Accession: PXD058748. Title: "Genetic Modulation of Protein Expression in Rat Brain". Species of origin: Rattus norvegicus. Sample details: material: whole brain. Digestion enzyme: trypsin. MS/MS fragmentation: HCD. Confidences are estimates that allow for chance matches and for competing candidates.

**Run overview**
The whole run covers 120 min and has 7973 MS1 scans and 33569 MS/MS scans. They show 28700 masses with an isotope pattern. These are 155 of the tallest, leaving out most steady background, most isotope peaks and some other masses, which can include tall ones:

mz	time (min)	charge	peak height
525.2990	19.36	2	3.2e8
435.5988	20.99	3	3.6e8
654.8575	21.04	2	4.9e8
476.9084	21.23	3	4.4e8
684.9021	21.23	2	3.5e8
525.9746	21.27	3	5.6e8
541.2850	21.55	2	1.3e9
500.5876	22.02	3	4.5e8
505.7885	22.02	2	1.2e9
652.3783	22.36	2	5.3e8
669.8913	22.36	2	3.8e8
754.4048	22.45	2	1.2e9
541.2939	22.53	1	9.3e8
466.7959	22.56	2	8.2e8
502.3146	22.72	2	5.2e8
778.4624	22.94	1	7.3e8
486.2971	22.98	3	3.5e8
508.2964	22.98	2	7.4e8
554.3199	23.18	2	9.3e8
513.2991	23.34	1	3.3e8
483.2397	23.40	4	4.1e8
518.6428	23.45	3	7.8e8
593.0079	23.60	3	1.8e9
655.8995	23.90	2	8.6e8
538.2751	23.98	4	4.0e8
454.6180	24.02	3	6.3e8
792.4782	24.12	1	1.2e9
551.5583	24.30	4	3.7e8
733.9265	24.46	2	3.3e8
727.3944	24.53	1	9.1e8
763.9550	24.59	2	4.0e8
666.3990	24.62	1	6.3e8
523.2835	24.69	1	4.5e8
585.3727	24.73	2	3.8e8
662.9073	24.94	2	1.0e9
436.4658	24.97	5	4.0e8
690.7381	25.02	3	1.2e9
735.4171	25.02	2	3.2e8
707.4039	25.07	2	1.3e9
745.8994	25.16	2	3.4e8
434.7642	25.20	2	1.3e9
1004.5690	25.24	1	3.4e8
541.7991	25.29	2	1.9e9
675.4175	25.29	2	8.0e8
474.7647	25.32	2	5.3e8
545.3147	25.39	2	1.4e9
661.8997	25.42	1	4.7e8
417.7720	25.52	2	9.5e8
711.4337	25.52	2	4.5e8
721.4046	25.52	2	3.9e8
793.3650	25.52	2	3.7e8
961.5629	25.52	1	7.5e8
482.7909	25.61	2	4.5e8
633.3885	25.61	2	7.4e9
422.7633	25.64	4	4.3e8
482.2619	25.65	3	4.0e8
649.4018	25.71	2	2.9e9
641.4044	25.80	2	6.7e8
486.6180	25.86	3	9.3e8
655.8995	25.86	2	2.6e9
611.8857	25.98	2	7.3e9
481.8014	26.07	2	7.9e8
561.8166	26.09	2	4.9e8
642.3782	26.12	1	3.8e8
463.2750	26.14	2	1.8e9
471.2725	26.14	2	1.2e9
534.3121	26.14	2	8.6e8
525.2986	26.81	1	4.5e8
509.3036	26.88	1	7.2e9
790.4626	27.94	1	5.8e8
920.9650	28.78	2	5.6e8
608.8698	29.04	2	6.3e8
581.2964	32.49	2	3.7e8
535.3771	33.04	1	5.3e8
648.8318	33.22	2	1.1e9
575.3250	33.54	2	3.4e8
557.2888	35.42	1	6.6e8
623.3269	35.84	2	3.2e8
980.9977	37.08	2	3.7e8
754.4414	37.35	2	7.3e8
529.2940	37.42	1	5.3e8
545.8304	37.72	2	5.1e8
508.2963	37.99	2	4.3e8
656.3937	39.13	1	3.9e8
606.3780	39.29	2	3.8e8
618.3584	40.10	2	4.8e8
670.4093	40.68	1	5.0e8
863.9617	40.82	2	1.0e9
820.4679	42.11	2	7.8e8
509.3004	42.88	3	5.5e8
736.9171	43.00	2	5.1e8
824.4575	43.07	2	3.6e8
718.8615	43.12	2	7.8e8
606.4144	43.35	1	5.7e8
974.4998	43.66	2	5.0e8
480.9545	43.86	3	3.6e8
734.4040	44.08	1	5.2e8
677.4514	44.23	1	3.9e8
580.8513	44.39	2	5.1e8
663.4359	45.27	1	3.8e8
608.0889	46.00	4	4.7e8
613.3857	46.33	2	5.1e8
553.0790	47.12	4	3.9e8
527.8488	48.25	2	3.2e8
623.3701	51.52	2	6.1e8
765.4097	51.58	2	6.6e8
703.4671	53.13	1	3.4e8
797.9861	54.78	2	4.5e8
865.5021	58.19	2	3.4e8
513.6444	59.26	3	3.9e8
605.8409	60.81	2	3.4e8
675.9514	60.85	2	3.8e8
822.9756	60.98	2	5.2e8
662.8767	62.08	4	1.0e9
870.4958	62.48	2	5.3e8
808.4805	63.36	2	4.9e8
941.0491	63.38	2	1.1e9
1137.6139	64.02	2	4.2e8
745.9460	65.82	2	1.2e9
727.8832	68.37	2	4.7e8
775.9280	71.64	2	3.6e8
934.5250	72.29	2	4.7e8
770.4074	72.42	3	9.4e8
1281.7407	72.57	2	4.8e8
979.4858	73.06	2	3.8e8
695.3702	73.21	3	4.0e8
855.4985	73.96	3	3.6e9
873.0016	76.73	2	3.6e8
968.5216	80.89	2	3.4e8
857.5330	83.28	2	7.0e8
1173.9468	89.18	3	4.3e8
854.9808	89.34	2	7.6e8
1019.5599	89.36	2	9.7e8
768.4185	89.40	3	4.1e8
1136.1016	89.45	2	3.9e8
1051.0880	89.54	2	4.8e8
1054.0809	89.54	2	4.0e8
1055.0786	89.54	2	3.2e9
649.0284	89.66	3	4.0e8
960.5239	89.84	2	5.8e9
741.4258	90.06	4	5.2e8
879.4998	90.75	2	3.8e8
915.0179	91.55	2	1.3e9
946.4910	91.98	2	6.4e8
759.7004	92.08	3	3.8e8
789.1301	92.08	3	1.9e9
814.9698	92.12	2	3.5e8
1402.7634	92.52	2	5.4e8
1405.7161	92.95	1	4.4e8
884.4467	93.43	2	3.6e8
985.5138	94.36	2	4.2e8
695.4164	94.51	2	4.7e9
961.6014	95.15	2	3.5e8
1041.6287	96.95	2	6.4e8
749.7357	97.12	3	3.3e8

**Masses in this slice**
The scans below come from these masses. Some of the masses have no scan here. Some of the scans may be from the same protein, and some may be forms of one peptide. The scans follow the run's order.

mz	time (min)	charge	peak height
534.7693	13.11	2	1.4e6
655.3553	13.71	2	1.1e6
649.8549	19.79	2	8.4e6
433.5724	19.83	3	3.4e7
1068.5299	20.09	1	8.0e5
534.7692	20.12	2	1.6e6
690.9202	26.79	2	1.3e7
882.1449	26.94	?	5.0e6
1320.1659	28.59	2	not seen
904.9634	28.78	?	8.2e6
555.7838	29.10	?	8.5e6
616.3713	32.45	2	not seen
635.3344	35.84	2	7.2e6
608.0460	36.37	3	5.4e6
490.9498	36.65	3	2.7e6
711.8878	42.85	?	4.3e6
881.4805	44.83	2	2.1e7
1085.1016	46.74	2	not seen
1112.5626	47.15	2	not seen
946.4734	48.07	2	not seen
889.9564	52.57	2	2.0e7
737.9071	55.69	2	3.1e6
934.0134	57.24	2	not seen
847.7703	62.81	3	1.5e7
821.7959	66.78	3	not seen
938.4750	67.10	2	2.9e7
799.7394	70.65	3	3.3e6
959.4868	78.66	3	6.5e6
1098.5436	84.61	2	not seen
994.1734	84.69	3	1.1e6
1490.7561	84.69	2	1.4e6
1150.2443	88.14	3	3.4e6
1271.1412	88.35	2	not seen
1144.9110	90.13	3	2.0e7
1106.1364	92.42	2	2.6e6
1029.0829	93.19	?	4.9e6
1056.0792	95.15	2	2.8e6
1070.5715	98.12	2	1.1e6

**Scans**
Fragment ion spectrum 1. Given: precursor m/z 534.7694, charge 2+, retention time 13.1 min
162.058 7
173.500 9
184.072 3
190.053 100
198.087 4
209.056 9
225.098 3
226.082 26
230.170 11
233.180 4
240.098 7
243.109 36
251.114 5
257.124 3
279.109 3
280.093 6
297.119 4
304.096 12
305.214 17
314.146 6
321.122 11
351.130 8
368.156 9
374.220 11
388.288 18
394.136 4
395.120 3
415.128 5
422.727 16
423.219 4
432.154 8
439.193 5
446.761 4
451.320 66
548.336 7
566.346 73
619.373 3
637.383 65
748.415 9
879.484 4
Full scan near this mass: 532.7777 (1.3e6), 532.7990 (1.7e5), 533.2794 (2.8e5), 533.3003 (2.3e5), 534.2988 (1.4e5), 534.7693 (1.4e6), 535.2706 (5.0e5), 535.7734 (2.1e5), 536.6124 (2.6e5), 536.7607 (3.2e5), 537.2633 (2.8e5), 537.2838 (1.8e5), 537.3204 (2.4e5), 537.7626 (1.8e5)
Rank 1: [Acetyl]-M[Oxidation]NGAGEK[TMTpro] (90%)
Interpreted peaks: y1+ (451.320); y3+ (637.383); y6+ (879.484); b1+ (190.053); b2+ (304.096); b4+ (432.154); y3-H2O+ (619.373); y5-NH3+ (748.415); y5-H2O++ (374.220); b2-CH4SO+ (240.098); b3-CH4SO+ (297.119); b4-CH4SO+ (368.156); b4-NH3+ (415.128); a1+ (162.058); NGA internal (243.109); whole tag (305.214)

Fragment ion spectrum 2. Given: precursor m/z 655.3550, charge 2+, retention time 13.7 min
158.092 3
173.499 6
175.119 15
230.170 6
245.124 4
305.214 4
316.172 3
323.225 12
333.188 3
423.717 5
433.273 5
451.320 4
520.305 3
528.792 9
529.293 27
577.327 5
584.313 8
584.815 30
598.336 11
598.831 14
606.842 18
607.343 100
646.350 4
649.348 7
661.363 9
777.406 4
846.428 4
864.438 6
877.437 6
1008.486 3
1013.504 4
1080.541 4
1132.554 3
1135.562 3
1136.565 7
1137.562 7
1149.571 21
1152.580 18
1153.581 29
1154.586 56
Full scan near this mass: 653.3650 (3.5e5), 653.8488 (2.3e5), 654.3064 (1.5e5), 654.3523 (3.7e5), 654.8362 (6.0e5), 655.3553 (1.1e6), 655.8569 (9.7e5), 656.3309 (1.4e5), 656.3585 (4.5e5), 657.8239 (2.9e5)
Rank 1: [TMTpro]-QSEQSIASR (99%)
Interpreted peaks: y1+ (175.119); y3+ (333.188); y6+ (661.363); y8+ (877.437); b1+ (433.273); b2+ (520.305); b3+ (649.348); b4+ (777.406); b5+ (864.438); y1-NH3+ (158.092); y2-NH3+ (245.124); b5-H2O+ (846.428); precursor-H2O++ (646.350); whole tag (305.214)

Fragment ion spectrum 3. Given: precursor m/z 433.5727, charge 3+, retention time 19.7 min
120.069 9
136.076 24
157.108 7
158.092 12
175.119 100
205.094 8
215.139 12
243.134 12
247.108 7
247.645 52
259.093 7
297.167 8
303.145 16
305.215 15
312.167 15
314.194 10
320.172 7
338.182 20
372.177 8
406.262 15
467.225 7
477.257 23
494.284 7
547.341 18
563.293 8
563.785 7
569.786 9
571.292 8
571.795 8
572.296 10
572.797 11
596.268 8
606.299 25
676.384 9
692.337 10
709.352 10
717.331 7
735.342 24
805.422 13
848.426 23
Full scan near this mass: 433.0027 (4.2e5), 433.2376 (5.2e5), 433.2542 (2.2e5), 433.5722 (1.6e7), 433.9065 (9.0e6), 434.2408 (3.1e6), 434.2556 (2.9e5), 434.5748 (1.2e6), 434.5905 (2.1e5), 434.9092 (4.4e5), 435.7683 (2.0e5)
Rank 1: [TMTpro]-ELEEYRR (90%)
Interpreted peaks: y1+ (175.119); y3+ (494.284); y3++ (247.645); y4++ (312.167); b2+ (547.341); b3+ (676.384); b4+ (805.422); y1-H2O+ (157.108); y1-NH3+ (158.092); y2-NH3+ (314.194); y3-NH3+ (477.257); y4-NH3+ (606.299); y5-NH3+ (735.342); y6-NH3+ (848.426); a1+ (406.262); LE-CO internal (215.139); LE internal (243.134); EE internal (259.093); YR internal (320.172); LEE internal (372.177); Y immonium (136.076); whole tag (305.215)

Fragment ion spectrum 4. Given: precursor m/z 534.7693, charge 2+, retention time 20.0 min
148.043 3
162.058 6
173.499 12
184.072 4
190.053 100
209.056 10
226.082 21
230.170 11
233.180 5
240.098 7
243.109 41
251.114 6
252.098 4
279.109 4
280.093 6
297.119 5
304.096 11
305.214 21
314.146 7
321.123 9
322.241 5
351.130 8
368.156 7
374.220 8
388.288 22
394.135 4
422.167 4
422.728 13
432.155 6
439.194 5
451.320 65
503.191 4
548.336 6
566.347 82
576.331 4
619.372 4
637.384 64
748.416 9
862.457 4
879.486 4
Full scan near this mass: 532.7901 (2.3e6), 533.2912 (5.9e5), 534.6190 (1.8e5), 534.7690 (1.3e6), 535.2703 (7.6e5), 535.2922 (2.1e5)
Same precursor as scan 1, but 7 min later. The peaks in common include scan 1's b1+, b2+, b4+, y1+, y3+ and y6+.
Rank 1: [Acetyl]-M[Oxidation]NGAGEK[TMTpro] (90%)
Interpreted peaks: y1+ (451.320); y3+ (637.384); y6+ (879.486); b1+ (190.053); b2+ (304.096); b4+ (432.155); y3-H2O+ (619.372); y5-NH3+ (748.416); y5-H2O++ (374.220); y6-NH3+ (862.457); b2-CH4SO+ (240.098); b3-CH4SO+ (297.119); b4-CH4SO+ (368.156); a1+ (162.058); NGA internal (243.109); whole tag (305.214)

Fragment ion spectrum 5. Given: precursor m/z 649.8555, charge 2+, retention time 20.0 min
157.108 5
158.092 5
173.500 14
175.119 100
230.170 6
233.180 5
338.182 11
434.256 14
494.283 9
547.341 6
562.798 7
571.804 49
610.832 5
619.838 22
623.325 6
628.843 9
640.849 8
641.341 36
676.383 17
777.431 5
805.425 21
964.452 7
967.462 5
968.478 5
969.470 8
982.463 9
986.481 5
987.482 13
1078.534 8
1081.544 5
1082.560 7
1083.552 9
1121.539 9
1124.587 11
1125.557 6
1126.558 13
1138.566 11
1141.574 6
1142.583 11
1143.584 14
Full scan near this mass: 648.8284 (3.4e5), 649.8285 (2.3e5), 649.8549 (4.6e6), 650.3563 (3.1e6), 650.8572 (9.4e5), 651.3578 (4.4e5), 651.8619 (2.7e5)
The same neutral mass as scan 3, at another charge and at about the same time. The peaks in common include that scan's b2+, b3+, b4+, y1+ and y3+.
Rank 1: [TMTpro]-ELEEYRR (98%)
Interpreted peaks: y1+ (175.119); y3+ (494.283); y4+ (623.325); b1+ (434.256); b2+ (547.341); b3+ (676.383); b4+ (805.425); b6+ (1124.587); b6++ (562.798); y1-H2O+ (157.108); y1-NH3+ (158.092); a4+ (777.431); precursor-H2O++ (640.849); precursor-NH3++ (641.341)

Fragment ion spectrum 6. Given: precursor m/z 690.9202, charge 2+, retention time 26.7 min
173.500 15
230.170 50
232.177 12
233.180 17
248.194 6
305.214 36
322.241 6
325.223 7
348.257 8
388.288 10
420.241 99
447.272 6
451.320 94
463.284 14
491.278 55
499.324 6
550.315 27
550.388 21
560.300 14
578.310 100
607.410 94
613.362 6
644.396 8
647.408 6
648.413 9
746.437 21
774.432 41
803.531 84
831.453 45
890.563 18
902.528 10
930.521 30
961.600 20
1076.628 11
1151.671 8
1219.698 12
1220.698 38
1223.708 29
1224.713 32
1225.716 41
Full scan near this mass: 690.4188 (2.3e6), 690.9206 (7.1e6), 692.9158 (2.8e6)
Rank 1: [TMTpro]-DASPVGVK[TMTpro] (99%)
Interpreted peaks: y1+ (451.320); y2+ (550.388); y3+ (607.410); y5+ (803.531); y6+ (890.563); y7+ (961.600); b1+ (420.241); b2+ (491.278); b3+ (578.310); b5+ (774.432); b6+ (831.453); b7+ (930.521); b3-H2O+ (560.300); a2+ (463.284); a3+ (550.315); a5+ (746.437); a7+ (902.528); whole tag (305.214)

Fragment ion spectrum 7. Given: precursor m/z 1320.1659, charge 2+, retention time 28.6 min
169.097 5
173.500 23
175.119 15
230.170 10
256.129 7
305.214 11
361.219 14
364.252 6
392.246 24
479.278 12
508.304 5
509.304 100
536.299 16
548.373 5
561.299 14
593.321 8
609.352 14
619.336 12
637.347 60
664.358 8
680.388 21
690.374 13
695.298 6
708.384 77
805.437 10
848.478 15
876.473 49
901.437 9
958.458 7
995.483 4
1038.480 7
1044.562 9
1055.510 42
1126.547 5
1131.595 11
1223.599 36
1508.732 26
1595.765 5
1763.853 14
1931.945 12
Rank 1: [TMTpro]-SSGTAPAPASPSTPAPGPGGEAESVR (99%)
Interpreted peaks: y1+ (175.119); y3+ (361.219); y5+ (561.299); y9+ (901.437); y10+ (958.458); y11+ (1055.510); y12+ (1126.547); y13+ (1223.599); y16+ (1508.732); y17+ (1595.765); y19+ (1763.853); y21+ (1931.945); b1+ (392.246); b2+ (479.278); b3+ (536.299); b4+ (637.347); b5+ (708.384); b6+ (805.437); b7+ (876.473); b9+ (1044.562); b10+ (1131.595); y11-NH3+ (1038.480); b4-H2O+ (619.336); b5-H2O+ (690.374); a1+ (364.252); a3+ (508.304); a4+ (609.352); a5+ (680.388); a7+ (848.478); AP internal (169.097); PAS internal (256.129); whole tag (305.214)

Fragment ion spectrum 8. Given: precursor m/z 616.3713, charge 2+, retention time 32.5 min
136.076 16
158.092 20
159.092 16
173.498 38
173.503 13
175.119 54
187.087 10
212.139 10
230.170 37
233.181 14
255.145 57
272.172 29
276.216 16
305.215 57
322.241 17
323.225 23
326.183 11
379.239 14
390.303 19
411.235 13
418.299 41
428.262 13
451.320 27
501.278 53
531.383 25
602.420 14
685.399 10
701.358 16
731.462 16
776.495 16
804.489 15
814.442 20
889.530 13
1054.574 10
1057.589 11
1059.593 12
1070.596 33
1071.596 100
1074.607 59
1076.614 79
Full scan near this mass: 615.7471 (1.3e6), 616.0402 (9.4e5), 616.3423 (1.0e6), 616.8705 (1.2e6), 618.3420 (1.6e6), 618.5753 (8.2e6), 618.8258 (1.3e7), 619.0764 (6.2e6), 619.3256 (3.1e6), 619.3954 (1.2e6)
Rank 1: [TMTpro]-LIAEGTAPR (99%)
Interpreted peaks: y1+ (175.119); y2+ (272.172); y5+ (501.278); y7+ (701.358); y8+ (814.442); b1+ (418.299); b2+ (531.383); b3+ (602.420); b4+ (731.462); b6+ (889.530); y1-NH3+ (158.092); y2-NH3+ (255.145); y3-NH3+ (326.183); a1+ (390.303); whole tag (305.215)

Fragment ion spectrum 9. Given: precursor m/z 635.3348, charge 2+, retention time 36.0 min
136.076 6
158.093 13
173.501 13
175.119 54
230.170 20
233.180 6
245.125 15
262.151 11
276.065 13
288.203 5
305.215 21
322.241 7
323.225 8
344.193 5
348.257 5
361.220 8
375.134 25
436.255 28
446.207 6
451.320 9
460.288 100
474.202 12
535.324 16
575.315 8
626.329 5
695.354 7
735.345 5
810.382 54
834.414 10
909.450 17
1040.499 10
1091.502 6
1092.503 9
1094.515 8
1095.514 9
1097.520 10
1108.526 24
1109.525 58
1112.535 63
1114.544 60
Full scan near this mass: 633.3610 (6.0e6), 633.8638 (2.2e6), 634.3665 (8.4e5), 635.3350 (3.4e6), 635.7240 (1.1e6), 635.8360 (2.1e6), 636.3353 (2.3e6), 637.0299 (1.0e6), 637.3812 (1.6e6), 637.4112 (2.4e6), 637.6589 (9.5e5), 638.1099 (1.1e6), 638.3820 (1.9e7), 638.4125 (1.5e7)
Rank 1: [TMTpro]-MVC[Carbamidomethyl]DVVSR (99%)
Interpreted peaks: y1+ (175.119); y2+ (262.151); y3+ (361.220); y4+ (460.288); y5+ (575.315); y6+ (735.345); y7+ (834.414); b1+ (436.255); b2+ (535.324); b3+ (695.354); b4+ (810.382); b5+ (909.450); y1-NH3+ (158.093); y2-NH3+ (245.125); y3-NH3+ (344.193); precursor-H2O++ (626.329); C[Carbamidomethyl]D internal (276.065); VC[Carbamidomethyl]D internal (375.134); VC[Carbamidomethyl]DV internal (474.202); whole tag (305.215)

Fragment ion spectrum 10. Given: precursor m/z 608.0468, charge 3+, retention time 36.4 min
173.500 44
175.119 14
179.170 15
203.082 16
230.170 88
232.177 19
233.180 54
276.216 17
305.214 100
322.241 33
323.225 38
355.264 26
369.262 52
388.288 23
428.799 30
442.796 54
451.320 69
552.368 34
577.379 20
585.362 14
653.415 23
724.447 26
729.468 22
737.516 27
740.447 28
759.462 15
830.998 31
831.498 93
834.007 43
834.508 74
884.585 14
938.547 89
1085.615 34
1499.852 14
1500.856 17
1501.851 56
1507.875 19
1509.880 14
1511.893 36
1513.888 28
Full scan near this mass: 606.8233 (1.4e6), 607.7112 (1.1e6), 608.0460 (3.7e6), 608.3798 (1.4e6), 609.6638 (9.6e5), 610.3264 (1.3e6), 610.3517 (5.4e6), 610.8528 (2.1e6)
Rank 1: [TMTpro]-K[TMTpro]FPTSTTK[TMTpro] (99%)
Interpreted peaks: y1+ (451.320); y2+ (552.368); y3+ (653.415); y4+ (740.447); y6+ (938.547); y7+ (1085.615); b1+ (737.516); b1++ (369.262); b2+ (884.585); b2++ (442.796); b5++ (585.362); whole tag (305.214)

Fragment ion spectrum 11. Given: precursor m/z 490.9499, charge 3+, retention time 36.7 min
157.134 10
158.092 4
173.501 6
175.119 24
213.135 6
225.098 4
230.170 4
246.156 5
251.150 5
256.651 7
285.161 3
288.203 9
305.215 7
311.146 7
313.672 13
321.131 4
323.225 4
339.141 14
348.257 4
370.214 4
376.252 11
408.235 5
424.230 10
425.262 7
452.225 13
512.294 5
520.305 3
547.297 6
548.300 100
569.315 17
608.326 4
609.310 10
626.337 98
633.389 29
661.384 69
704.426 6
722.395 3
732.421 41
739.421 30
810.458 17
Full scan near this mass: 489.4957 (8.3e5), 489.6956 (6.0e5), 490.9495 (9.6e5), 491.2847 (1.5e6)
Rank 1: [TMTpro]-ADGLALGGSHLR (99%)
Interpreted peaks: y1+ (175.119); y2+ (288.203); y3+ (425.262); y3++ (213.135); y4+ (512.294); y4++ (256.651); y5+ (569.315); y5++ (285.161); y6+ (626.337); y6++ (313.672); y7+ (739.421); y7++ (370.214); y8+ (810.458); b1+ (376.252); b3+ (548.300); b4+ (661.384); b5+ (732.421); y1-NH3+ (158.092); y3-NH3+ (408.235); y6-H2O+ (608.326); y6-NH3+ (609.310); y7-NH3+ (722.395); a1+ (348.257); a3+ (520.305); a4+ (633.389); a5+ (704.426); SH internal (225.098); HL internal (251.150); GGSH internal (339.141); whole tag (305.215)

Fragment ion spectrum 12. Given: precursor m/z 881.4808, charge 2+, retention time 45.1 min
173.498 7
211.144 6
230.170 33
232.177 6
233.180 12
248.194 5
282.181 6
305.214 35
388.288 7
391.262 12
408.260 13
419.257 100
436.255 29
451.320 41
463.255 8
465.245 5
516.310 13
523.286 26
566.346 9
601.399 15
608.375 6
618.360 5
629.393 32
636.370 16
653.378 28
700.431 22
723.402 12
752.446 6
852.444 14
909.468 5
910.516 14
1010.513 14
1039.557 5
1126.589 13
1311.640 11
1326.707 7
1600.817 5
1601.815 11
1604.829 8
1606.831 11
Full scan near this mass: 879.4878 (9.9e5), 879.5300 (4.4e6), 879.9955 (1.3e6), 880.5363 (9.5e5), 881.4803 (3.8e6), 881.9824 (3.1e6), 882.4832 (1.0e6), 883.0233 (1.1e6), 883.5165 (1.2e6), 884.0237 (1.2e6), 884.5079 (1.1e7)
Rank 1: [TMTpro]-MSISEGTVSDK[TMTpro] (99%)
Interpreted peaks: y1+ (451.320); y2+ (566.346); y3+ (653.378); y4+ (752.446); y6+ (910.516); y7+ (1039.557); y8+ (1126.589); y10+ (1326.707); b1+ (436.255); b2+ (523.286); b3+ (636.370); b4+ (723.402); b5+ (852.444); b6+ (909.468); b7+ (1010.513); b10+ (1311.640); b3-H2O+ (618.360); a1+ (408.260); a3+ (608.375); whole tag (305.214)

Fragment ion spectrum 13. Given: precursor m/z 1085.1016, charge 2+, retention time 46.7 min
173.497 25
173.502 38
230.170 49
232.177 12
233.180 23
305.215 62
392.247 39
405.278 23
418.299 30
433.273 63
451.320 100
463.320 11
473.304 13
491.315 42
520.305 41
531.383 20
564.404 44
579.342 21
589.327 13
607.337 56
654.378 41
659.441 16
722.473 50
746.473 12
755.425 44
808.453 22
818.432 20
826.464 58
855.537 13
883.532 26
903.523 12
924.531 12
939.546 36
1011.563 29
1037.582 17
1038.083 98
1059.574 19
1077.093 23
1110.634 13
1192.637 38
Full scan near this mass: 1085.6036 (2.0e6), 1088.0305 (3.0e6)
Rank 1: [TMTpro]-QSSPNLQVSSDGTLK[TMTpro] (99%)
Interpreted peaks: y1+ (451.320); y2+ (564.404); y4+ (722.473); y6+ (924.531); y7+ (1011.563); y8+ (1110.634); b1+ (433.273); b2+ (520.305); b3+ (607.337); b5+ (818.432); b7+ (1059.574); b3-H2O+ (589.327); a1+ (405.278); a3+ (579.342); whole tag (305.215)

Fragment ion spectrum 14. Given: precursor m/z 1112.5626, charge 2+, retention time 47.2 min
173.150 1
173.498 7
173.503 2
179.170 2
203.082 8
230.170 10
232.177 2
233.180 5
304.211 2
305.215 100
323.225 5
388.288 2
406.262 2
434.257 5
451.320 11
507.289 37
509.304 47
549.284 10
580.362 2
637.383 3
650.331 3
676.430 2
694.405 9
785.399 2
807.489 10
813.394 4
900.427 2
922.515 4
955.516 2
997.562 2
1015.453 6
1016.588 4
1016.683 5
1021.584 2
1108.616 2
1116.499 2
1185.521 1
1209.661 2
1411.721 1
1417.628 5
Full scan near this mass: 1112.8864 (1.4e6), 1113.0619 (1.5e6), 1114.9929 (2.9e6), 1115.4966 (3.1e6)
Rank 1: [TMTpro]-EDTYSDTSVDLGGEK[TMTpro] (99%)
Interpreted peaks: y1+ (451.320); y2+ (580.362); y3+ (637.383); y4+ (694.405); y5+ (807.489); y6+ (922.515); y7+ (1021.584); y8+ (1108.616); y9+ (1209.661); y11+ (1411.721); b1+ (434.257); b2+ (549.284); b3+ (650.331); b4+ (813.394); b5+ (900.427); b6+ (1015.453); b7+ (1116.499); b10+ (1417.628); b8-H2O+ (1185.521); a1+ (406.262); a4+ (785.399); whole tag (305.215)

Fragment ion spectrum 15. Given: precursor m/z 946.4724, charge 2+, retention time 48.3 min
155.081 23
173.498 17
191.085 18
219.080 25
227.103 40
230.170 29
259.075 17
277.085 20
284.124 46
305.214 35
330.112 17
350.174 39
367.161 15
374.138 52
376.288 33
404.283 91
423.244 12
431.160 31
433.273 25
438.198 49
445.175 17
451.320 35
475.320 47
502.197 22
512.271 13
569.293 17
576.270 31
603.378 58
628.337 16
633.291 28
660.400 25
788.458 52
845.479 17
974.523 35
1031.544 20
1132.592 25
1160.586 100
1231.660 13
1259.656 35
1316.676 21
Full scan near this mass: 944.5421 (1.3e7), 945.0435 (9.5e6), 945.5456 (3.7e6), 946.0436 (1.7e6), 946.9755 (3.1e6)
Rank 1: [TMTpro]-VAQGQGEGEVGPEM[Oxidation]AL (99%)
Interpreted peaks: y3+ (350.174); y5+ (576.270); y6+ (633.291); b1+ (404.283); b2+ (475.320); b3+ (603.378); b4+ (660.400); b5+ (788.458); b6+ (845.479); b7+ (974.523); b8+ (1031.544); b9+ (1160.586); b10+ (1259.656); b11+ (1316.676); y5-CH4SO+ (512.271); y6-CH4SO+ (569.293); a1+ (376.288); a9+ (1132.592); a10+ (1231.660); GP internal (155.081); M[Oxidation]A-CO internal (191.085); M[Oxidation]A internal (219.080); PE internal (227.103); EM[Oxidation]-H2O internal (259.075); EM[Oxidation] internal (277.085); GPE internal (284.124); PEM[Oxidation] internal (374.138); GPEM[Oxidation] internal (431.160); PEM[Oxidation]A internal (445.175); whole tag (305.214)

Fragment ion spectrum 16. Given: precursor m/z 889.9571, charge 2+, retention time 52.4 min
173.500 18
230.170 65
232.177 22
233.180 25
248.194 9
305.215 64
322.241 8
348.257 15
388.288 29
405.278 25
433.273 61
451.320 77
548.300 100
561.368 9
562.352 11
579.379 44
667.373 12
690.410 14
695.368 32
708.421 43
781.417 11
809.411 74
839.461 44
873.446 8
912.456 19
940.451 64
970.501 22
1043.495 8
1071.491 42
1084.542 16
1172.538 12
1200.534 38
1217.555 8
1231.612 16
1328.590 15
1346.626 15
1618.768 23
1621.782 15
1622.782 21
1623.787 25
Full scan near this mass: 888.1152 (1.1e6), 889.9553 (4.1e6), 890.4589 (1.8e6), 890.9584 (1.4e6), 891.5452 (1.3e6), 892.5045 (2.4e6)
Rank 1: [TMTpro]-QDFNMMEQK[TMTpro] (99%)
Interpreted peaks: y1+ (451.320); y2+ (579.379); y3+ (708.421); y4+ (839.461); y5+ (970.501); y6+ (1084.542); y7+ (1231.612); b1+ (433.273); b2+ (548.300); b3+ (695.368); b4+ (809.411); b5+ (940.451); b6+ (1071.491); b7+ (1200.534); b8+ (1328.590); y2-H2O+ (561.368); y2-NH3+ (562.352); y3-H2O+ (690.410); a1+ (405.278); a3+ (667.373); a4+ (781.417); a5+ (912.456); a6+ (1043.495); a7+ (1172.538); whole tag (305.215)

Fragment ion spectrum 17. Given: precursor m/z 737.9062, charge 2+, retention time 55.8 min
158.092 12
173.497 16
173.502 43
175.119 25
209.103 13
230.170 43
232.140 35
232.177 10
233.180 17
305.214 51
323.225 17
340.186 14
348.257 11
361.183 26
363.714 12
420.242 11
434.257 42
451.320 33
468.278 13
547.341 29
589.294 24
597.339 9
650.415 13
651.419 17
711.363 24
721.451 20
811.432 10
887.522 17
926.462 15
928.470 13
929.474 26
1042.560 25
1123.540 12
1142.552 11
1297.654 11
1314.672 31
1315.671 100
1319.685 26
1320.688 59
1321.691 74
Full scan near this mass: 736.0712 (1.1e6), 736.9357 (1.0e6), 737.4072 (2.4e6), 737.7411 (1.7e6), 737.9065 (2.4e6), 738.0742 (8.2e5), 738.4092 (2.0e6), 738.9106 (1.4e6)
Rank 1: [TMTpro]-ELPLEVEEGR (99%)
Interpreted peaks: y1+ (175.119); y2+ (232.140); y3+ (361.183); y5+ (589.294); y8+ (928.470); b1+ (434.257); b2+ (547.341); y1-NH3+ (158.092); PLE internal (340.186); whole tag (305.214)

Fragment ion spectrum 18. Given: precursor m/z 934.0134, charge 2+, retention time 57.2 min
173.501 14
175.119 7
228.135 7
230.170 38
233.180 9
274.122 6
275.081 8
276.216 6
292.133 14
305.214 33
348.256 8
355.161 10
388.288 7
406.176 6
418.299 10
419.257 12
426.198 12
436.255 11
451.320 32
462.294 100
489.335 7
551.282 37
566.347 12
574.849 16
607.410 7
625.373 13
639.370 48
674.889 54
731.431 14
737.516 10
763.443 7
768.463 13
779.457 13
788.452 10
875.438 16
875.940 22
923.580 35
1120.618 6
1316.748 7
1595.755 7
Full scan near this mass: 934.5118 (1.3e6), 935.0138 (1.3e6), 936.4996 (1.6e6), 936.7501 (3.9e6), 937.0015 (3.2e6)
Rank 1: [TMTpro]-MDPVNNINVDK[TMTpro] (99%)
Interpreted peaks: y1+ (451.320); y2+ (566.347); y4+ (779.457); y7+ (1120.618); y9+ (1316.748); b1+ (436.255); b2+ (551.282); whole tag (305.214)

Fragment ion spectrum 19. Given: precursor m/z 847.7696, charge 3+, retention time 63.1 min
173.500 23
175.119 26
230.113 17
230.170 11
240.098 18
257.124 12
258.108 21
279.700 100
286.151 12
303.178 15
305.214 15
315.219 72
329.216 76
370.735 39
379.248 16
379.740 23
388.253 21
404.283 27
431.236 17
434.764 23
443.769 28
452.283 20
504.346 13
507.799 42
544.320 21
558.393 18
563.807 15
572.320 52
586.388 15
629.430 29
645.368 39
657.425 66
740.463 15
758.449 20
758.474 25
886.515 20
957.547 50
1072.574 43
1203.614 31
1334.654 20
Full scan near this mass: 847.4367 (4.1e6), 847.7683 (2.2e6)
Rank 1: [TMTpro]-VM[Oxidation]VATQQEMMDAQLTLQQR (90%)
Interpreted peaks: y1+ (175.119); y2+ (303.178); y3+ (431.236); y4+ (544.320); y5+ (645.368); y6+ (758.449); y7+ (886.515); y8+ (957.547); y9+ (1072.574); y10+ (1203.614); y11+ (1334.654); b1+ (404.283); y2-NH3+ (286.151); b3-CH4SO+ (586.388); b4-CH4SO+ (657.425); b5-CH4SO+ (758.474); whole tag (305.214)

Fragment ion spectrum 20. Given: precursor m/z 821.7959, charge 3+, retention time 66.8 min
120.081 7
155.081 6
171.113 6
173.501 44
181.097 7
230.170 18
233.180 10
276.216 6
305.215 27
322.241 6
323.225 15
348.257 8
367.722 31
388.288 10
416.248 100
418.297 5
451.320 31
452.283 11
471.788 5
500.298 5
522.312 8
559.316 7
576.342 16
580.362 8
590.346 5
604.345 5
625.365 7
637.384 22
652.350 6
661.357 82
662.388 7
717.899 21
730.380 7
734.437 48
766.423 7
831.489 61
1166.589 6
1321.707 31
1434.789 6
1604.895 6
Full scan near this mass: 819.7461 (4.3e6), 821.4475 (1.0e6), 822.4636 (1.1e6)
Rank 1: [TMTpro]-RDPGVITYDLPTPPGEK[TMTpro] (99%)
Interpreted peaks: y1+ (451.320); y2+ (580.362); y3+ (637.384); y4+ (734.437); y4++ (367.722); y5+ (831.489); y5++ (416.248); b2+ (576.342); b6++ (471.788); b7++ (522.312); b9+ (1321.707); b9++ (661.357); b10+ (1434.789); b10++ (717.899); b11++ (766.423); b2-NH3+ (559.316); b9-H2O++ (652.350); PG internal (155.081); whole tag (305.215)

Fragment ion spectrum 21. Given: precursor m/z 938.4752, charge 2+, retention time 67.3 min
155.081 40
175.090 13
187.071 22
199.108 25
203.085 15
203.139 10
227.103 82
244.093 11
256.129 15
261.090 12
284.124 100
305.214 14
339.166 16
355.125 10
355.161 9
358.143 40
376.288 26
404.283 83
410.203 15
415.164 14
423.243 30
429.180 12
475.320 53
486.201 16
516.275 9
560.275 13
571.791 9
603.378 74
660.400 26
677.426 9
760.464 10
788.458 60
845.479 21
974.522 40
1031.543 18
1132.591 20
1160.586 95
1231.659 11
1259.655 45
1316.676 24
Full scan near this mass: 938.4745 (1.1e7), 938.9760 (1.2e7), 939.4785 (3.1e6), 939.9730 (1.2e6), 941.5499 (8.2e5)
Relative to scan 15, the neutral mass is about 15.99 Da lighter. Recurring here: that scan's b4+, b5+, b6+, b7+, b8+, b9+, b10+ and b11+. Moved by the same mass: that scan's y5+ to 560.275.
Rank 1: [TMTpro]-VAQGQGEGEVGPEMAL (99%)
Interpreted peaks: y2+ (203.139); y5+ (560.275); b1+ (404.283); b2+ (475.320); b3+ (603.378); b4+ (660.400); b5+ (788.458); b6+ (845.479); b7+ (974.522); b8+ (1031.543); b9+ (1160.586); b10+ (1259.655); b11+ (1316.676); a1+ (376.288); a5+ (760.464); a9+ (1132.591); a10+ (1231.659); GP internal (155.081); MA-CO internal (175.090); GE internal (187.071); PE-CO internal (199.108); MA internal (203.085); PE internal (227.103); GEG internal (244.093); EM internal (261.090); GPE internal (284.124); PEM internal (358.143); GPEM internal (415.164); PEMA internal (429.180); whole tag (305.214)

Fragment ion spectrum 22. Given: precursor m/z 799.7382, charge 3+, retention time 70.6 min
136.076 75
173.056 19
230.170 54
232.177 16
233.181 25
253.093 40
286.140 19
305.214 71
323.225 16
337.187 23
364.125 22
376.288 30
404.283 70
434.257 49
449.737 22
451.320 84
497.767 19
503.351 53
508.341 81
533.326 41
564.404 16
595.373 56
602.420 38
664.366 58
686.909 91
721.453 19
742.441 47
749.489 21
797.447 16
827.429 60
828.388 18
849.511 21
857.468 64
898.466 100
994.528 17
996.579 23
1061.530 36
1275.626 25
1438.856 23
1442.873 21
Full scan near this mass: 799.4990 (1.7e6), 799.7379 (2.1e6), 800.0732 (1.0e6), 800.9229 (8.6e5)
Rank 1: [TMTpro]-EVMYAYVDQHDFSGK[TMTpro] (99%)
Interpreted peaks: y1+ (451.320); y2+ (508.341); y3+ (595.373); y4+ (742.441); y5+ (857.468); y6+ (994.528); y6++ (497.767); b1+ (434.257); b2+ (533.326); b3+ (664.366); b4+ (827.429); b5+ (898.466); b6+ (1061.530); b8+ (1275.626); b11++ (828.388); HD internal (253.093); Y immonium (136.076); whole tag (305.214)

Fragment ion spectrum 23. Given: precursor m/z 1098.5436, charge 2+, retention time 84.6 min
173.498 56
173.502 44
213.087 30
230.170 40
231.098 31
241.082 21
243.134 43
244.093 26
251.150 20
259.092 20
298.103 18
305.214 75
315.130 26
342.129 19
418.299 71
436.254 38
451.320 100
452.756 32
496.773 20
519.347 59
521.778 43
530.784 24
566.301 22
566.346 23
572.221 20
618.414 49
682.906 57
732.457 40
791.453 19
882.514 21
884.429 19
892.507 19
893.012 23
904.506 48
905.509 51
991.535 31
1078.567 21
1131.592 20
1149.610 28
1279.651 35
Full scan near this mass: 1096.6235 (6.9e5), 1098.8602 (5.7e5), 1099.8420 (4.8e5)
Rank 1: [TMTpro]-ITVNGDSSAETEELANEI (90%)
Interpreted peaks: b1+ (418.299); b2+ (519.347); b3+ (618.414); b4+ (732.457); b6+ (904.506); b7+ (991.535); b8+ (1078.567); b9+ (1149.610); y2-H2O+ (243.134); b9-H2O+ (1131.592); ANE internal (315.130); whole tag (305.214); b6+ isotope (905.509)

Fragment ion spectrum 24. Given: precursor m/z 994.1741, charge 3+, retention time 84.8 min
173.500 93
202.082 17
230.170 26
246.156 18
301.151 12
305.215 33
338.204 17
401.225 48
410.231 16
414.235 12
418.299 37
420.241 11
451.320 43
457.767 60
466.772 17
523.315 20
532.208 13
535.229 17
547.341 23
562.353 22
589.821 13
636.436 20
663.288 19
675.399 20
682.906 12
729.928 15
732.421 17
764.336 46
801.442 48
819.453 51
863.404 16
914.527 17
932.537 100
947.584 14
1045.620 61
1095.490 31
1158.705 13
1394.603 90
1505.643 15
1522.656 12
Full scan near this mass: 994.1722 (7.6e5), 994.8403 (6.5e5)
Rank 1: [TMTpro]-IEQGSLILSNVQPSDTMVTQC[Carbamidomethyl]EAR (99%)
Interpreted peaks: y2+ (246.156); y4+ (535.229); y5+ (663.288); y6+ (764.336); y7+ (863.404); y9+ (1095.490); y12+ (1394.603); y13+ (1522.656); b1+ (418.299); b2+ (547.341); b3+ (675.399); b4+ (732.421); b5+ (819.453); b6+ (932.537); b7+ (1045.620); b8+ (1158.705); y13-NH3+ (1505.643); b5-H2O+ (801.442); b6-H2O+ (914.527); SN internal (202.082); SNV internal (301.151); LSNV internal (414.235); PSDTM internal (532.208); whole tag (305.215)

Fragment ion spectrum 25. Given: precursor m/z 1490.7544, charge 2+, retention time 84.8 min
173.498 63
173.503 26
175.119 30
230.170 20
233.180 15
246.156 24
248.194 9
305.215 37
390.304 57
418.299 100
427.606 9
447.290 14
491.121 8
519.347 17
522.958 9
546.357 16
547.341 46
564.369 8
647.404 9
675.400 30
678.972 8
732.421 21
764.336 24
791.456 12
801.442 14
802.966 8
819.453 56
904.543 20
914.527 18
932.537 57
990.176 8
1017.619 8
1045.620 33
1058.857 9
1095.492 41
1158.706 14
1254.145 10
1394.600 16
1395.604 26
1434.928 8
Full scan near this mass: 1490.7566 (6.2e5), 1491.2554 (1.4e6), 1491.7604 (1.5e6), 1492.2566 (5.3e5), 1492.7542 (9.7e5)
The same neutral mass as scan 24, at another charge and at about the same time. Recurring here: that scan's b5+, b6+, b7+, b8+, y2+, y6+, y9+ and y12+.
Rank 1: [TMTpro]-IEQGSLILSNVQPSDTMVTQC[Carbamidomethyl]EAR (99%)
Interpreted peaks: y1+ (175.119); y2+ (246.156); y6+ (764.336); y9+ (1095.492); y12+ (1394.600); b1+ (418.299); b2+ (547.341); b3+ (675.400); b4+ (732.421); b5+ (819.453); b6+ (932.537); b7+ (1045.620); b8+ (1158.706); b5-H2O+ (801.442); b6-H2O+ (914.527); a1+ (390.304); a2+ (519.347); a3+ (647.404); a5+ (791.456); a6+ (904.543); whole tag (305.215); y12+ isotope (1395.604)

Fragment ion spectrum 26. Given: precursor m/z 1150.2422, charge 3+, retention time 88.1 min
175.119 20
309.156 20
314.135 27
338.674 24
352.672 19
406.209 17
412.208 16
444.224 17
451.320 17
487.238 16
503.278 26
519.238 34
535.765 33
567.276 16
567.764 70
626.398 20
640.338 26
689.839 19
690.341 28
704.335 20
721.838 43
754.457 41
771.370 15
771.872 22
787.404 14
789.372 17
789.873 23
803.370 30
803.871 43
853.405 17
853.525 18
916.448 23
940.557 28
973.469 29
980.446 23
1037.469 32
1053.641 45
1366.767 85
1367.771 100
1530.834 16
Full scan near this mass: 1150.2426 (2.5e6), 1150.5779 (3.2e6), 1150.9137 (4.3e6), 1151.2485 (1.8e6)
Rank 1: [TMTpro]-M[Oxidation]DHFEGPPPNYVNTYPTDLSVGAGPAILR (99%)
Interpreted peaks: y1+ (175.119); y6+ (626.398); y8+ (754.457); y9+ (853.525); y10+ (940.557); y11+ (1053.641); y14+ (1366.767); b2+ (567.276); b3+ (704.335); b3++ (352.672); b5+ (980.446); b6+ (1037.469); b6++ (519.238); b7++ (567.764); b10++ (721.838); b11++ (803.370); b2-CH4SO+ (503.278); b3-CH4SO+ (640.338); b4-CH4SO+ (787.404); b5-CH4SO+ (916.448); b6-CH4SO+ (973.469); PPN internal (309.156); PTD internal (314.135); PPPN internal (406.209); b11++ isotope (803.871); y14+ isotope (1367.771)

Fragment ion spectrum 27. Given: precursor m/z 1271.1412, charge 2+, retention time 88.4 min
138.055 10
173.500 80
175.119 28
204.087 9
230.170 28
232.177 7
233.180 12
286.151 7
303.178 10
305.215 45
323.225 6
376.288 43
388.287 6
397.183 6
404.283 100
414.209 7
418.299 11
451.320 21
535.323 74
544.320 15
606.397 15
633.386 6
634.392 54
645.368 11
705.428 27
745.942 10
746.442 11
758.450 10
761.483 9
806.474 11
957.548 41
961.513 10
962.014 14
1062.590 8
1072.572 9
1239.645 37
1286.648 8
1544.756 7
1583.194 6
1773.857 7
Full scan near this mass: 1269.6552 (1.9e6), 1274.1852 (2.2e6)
The same neutral mass as scan 19, at another charge, but 25 min later. A modification may sit on another residue here, which would move the fragments between the two sites. Recurring here: scan 19's b1+, y1+, y2+, y4+, y5+, y6+, y8+ and y9+.
Rank 1: [TMTpro]-VMVATQQEM[Oxidation]MDAQLTLQQR (65%); alternatively [TMTpro]-VMVATQQEMM[Oxidation]DAQLTLQQR (35%)
The site of the modification is ambiguous.
Interpreted peaks under the best match: y1+ (175.119); y2+ (303.178); y4+ (544.320); y5+ (645.368); y6+ (758.450); y8+ (957.548); y9+ (1072.572); b1+ (404.283); b2+ (535.323); b3+ (634.392); b4+ (705.428); b5+ (806.474); b7+ (1062.590); y2-NH3+ (286.151); y3-NH3+ (414.209); y11-CH4SO+ (1286.648); a1+ (376.288); a3+ (606.397); whole tag (305.215)

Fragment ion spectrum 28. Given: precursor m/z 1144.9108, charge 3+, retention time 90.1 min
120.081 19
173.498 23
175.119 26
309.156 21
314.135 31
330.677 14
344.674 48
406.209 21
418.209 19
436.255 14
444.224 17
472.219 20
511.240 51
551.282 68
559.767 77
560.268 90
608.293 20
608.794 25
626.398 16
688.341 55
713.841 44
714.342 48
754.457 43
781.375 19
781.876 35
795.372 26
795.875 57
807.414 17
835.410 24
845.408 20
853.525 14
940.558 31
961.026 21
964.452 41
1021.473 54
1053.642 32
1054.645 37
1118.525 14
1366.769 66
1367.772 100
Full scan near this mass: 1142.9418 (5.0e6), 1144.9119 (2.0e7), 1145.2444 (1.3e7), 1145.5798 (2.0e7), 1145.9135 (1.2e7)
Against scan 26, this peptide measures about 15.99 Da lighter. Shared peaks include that scan's y1+, y6+, y8+, y9+, y10+, y11+ and y14+. Moved by the same mass, divided by the ion's charge: scan 26's b2+ to 551.282, b3+ to 688.341, b3++ to 344.674, b5+ to 964.452, b6+ to 1021.473.
Rank 1: [TMTpro]-MDHFEGPPPNYVNTYPTDLSVGAGPAILR (99%)
Interpreted peaks: y1+ (175.119); y6+ (626.398); y8+ (754.457); y9+ (853.525); y10+ (940.558); y11+ (1053.642); y14+ (1366.769); b1+ (436.255); b2+ (551.282); b3+ (688.341); b3++ (344.674); b4+ (835.410); b4++ (418.209); b5+ (964.452); b6+ (1021.473); b6++ (511.240); b7+ (1118.525); b7++ (559.767); b8++ (608.293); b10++ (713.841); b11++ (795.372); a4+ (807.414); PPN internal (309.156); PTD internal (314.135); PPPN internal (406.209); PPNY internal (472.219); F immonium (120.081); b7++ isotope (560.268); b8++ isotope (608.794); b10++ isotope (714.342); y11+ isotope (1054.645); y14+ isotope (1367.772)

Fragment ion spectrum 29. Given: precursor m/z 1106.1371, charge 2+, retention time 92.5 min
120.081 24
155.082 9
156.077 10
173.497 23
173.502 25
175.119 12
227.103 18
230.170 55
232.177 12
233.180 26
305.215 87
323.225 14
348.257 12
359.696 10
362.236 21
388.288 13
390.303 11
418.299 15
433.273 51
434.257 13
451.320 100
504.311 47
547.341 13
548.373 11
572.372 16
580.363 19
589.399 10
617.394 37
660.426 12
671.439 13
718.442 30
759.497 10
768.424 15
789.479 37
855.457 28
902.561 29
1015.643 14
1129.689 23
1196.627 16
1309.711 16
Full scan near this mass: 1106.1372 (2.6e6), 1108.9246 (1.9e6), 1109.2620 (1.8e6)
Rank 1: [TMTpro]-QAITALLNVQSGMEK[TMTpro] (99%)
Interpreted peaks: y1+ (451.320); y2+ (580.363); y4+ (768.424); y5+ (855.457); y8+ (1196.627); y9+ (1309.711); b1+ (433.273); b2+ (504.311); b3+ (617.394); b4+ (718.442); b5+ (789.479); b6+ (902.561); b7+ (1015.643); b8+ (1129.689); a3+ (589.399); whole tag (305.215)

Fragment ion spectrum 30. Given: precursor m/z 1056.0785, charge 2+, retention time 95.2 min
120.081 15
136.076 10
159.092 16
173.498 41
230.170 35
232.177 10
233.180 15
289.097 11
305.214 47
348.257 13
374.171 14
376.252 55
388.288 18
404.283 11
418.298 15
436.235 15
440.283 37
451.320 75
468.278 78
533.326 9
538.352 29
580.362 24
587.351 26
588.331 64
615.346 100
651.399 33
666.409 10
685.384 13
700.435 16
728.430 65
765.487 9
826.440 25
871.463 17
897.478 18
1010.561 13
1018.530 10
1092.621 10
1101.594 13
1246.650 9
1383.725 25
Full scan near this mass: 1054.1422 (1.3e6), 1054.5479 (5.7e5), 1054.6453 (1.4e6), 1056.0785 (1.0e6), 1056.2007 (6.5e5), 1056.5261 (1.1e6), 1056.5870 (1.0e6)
Rank 1: [TMTpro]-YFLPFELAC[Carbamidomethyl]QSK[TMTpro] (99%)
Interpreted peaks: y1+ (451.320); y2+ (538.352); y3+ (666.409); y4+ (826.440); y5+ (897.478); y6+ (1010.561); y9+ (1383.725); b1+ (468.278); b2+ (615.346); b3+ (728.430); b6+ (1101.594); a1+ (440.283); a2+ (587.351); a3+ (700.435); C[Carbamidomethyl]Q internal (289.097); PFE internal (374.171); F immonium (120.081); Y immonium (136.076); whole tag (305.214)

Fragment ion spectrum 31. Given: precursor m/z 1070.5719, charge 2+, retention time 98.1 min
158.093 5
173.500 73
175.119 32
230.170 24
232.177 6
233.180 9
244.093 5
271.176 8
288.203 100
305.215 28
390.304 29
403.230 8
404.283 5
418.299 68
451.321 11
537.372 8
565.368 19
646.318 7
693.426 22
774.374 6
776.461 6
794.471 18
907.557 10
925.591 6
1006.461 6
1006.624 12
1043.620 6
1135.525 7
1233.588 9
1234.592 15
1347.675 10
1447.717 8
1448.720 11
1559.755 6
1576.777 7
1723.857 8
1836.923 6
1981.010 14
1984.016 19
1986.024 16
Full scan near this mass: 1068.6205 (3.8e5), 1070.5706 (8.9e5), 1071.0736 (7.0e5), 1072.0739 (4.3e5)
Rank 1: [TMTpro]-LFQTIVQMTQNEDLR (99%)
Interpreted peaks: y1+ (175.119); y2+ (288.203); y3+ (403.230); y5+ (646.318); y6+ (774.374); y8+ (1006.461); y10+ (1233.588); y12+ (1447.717); b1+ (418.299); b2+ (565.368); b3+ (693.426); b4+ (794.471); b5+ (907.557); b6+ (1006.624); y1-NH3+ (158.093); y2-NH3+ (271.176); b4-H2O+ (776.461); a1+ (390.304); a2+ (537.372); NE internal (244.093); whole tag (305.215); y12+ isotope (1448.720)

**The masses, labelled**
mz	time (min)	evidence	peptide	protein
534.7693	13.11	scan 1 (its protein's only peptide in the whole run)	[Acetyl]-M[Oxidation]NGAGEK[TMTpro]	Amotl2 (rests on one peptide)
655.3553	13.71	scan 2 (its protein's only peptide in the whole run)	[TMTpro]-QSEQSIASR	Lrsam1 (rests on one peptide)
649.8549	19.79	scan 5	[TMTpro]-ELEEYRR	Add1
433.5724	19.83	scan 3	[TMTpro]-ELEEYRR	Add1
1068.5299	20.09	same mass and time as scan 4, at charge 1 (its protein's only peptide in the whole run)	[Acetyl]-M[Oxidation]NGAGEK[TMTpro]	Amotl2 (rests on one peptide)
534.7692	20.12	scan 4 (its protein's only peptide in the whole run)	[Acetyl]-M[Oxidation]NGAGEK[TMTpro]	Amotl2 (rests on one peptide)
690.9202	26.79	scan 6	[TMTpro]-DASPVGVK[TMTpro]	Cacng2
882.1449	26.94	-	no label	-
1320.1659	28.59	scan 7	[TMTpro]-SSGTAPAPASPSTPAPGPGGEAESVR	Spast
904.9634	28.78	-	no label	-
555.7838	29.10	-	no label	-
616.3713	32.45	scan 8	[TMTpro]-LIAEGTAPR	Aldh1l1
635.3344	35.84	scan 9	[TMTpro]-MVC[Carbamidomethyl]DVVSR	Gnao1
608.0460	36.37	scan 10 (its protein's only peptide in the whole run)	[TMTpro]-K[TMTpro]FPTSTTK[TMTpro]	Ppp1r12a (rests on one peptide)
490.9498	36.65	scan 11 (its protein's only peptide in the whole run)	[TMTpro]-ADGLALGGSHLR	Raver1 (rests on one peptide)
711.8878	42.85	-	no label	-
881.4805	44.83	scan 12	[TMTpro]-MSISEGTVSDK[TMTpro]	Map1b
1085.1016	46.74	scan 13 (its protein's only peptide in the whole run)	[TMTpro]-QSSPNLQVSSDGTLK[TMTpro]	Pcdhgc5 (rests on one peptide)
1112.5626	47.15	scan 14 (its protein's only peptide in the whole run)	[TMTpro]-EDTYSDTSVDLGGEK[TMTpro]	Nup133 (rests on one peptide)
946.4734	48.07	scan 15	[TMTpro]-VAQGQGEGEVGPEM[Oxidation]AL	Ndufb7
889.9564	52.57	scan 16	[TMTpro]-QDFNMMEQK[TMTpro]	Add1
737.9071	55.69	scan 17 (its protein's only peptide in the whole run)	[TMTpro]-ELPLEVEEGR	Gal (rests on one peptide)
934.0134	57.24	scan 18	[TMTpro]-MDPVNNINVDK[TMTpro]	Lrba
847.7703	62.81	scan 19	[TMTpro]-VM[Oxidation]VATQQEMMDAQLTLQQR	Ndufb7
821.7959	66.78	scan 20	[TMTpro]-RDPGVITYDLPTPPGEK[TMTpro]	Vars1
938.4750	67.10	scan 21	[TMTpro]-VAQGQGEGEVGPEMAL	Ndufb7
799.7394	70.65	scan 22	[TMTpro]-EVMYAYVDQHDFSGK[TMTpro]	Arfgef1
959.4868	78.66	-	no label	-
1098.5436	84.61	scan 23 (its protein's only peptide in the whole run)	[TMTpro]-ITVNGDSSAETEELANEI	Naa15 (rests on one peptide)
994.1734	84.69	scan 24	[TMTpro]-IEQGSLILSNVQPSDTMVTQC[Carbamidomethyl]EAR	L1cam
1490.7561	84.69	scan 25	[TMTpro]-IEQGSLILSNVQPSDTMVTQC[Carbamidomethyl]EAR	L1cam
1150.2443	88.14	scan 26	[TMTpro]-M[Oxidation]DHFEGPPPNYVNTYPTDLSVGAGPAILR	Dmxl2
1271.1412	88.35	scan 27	[TMTpro]-VMVATQQEM[Oxidation]MDAQLTLQQR (site uncertain)	Ndufb7
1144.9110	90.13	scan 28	[TMTpro]-MDHFEGPPPNYVNTYPTDLSVGAGPAILR	Dmxl2
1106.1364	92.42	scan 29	[TMTpro]-QAITALLNVQSGMEK[TMTpro]	Sos1
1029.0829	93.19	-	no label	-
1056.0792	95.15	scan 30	[TMTpro]-YFLPFELAC[Carbamidomethyl]QSK[TMTpro]	Arfgef1 (or a close relative)
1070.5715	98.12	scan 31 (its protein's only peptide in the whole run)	[TMTpro]-LFQTIVQMTQNEDLR	Hace1 (rests on one peptide)

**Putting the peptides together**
- Scans 3, 5 and 16: 2 peptides of Alpha-adducin (Add1, Q63028). These scans cover residues 47-55 and 571-577 of its 735 residues.
- Scans 15, 19, 21 and 27: 2 peptides of NADH dehydrogenase [ubiquinone] 1 beta subcomplex subunit 7 (Ndufb7, D3ZLT1). These scans cover residues 38-56 and 122-137 of its 137 residues.
- Scans 22 and 30: 2 peptides of Brefeldin A-inhibited guanine nucleotide-exchange protein 1 (Arfgef1, D4A631). These scans cover residues 80-91 and 758-772 of its 1846 residues. 1 of the peptides could also come from a close relative.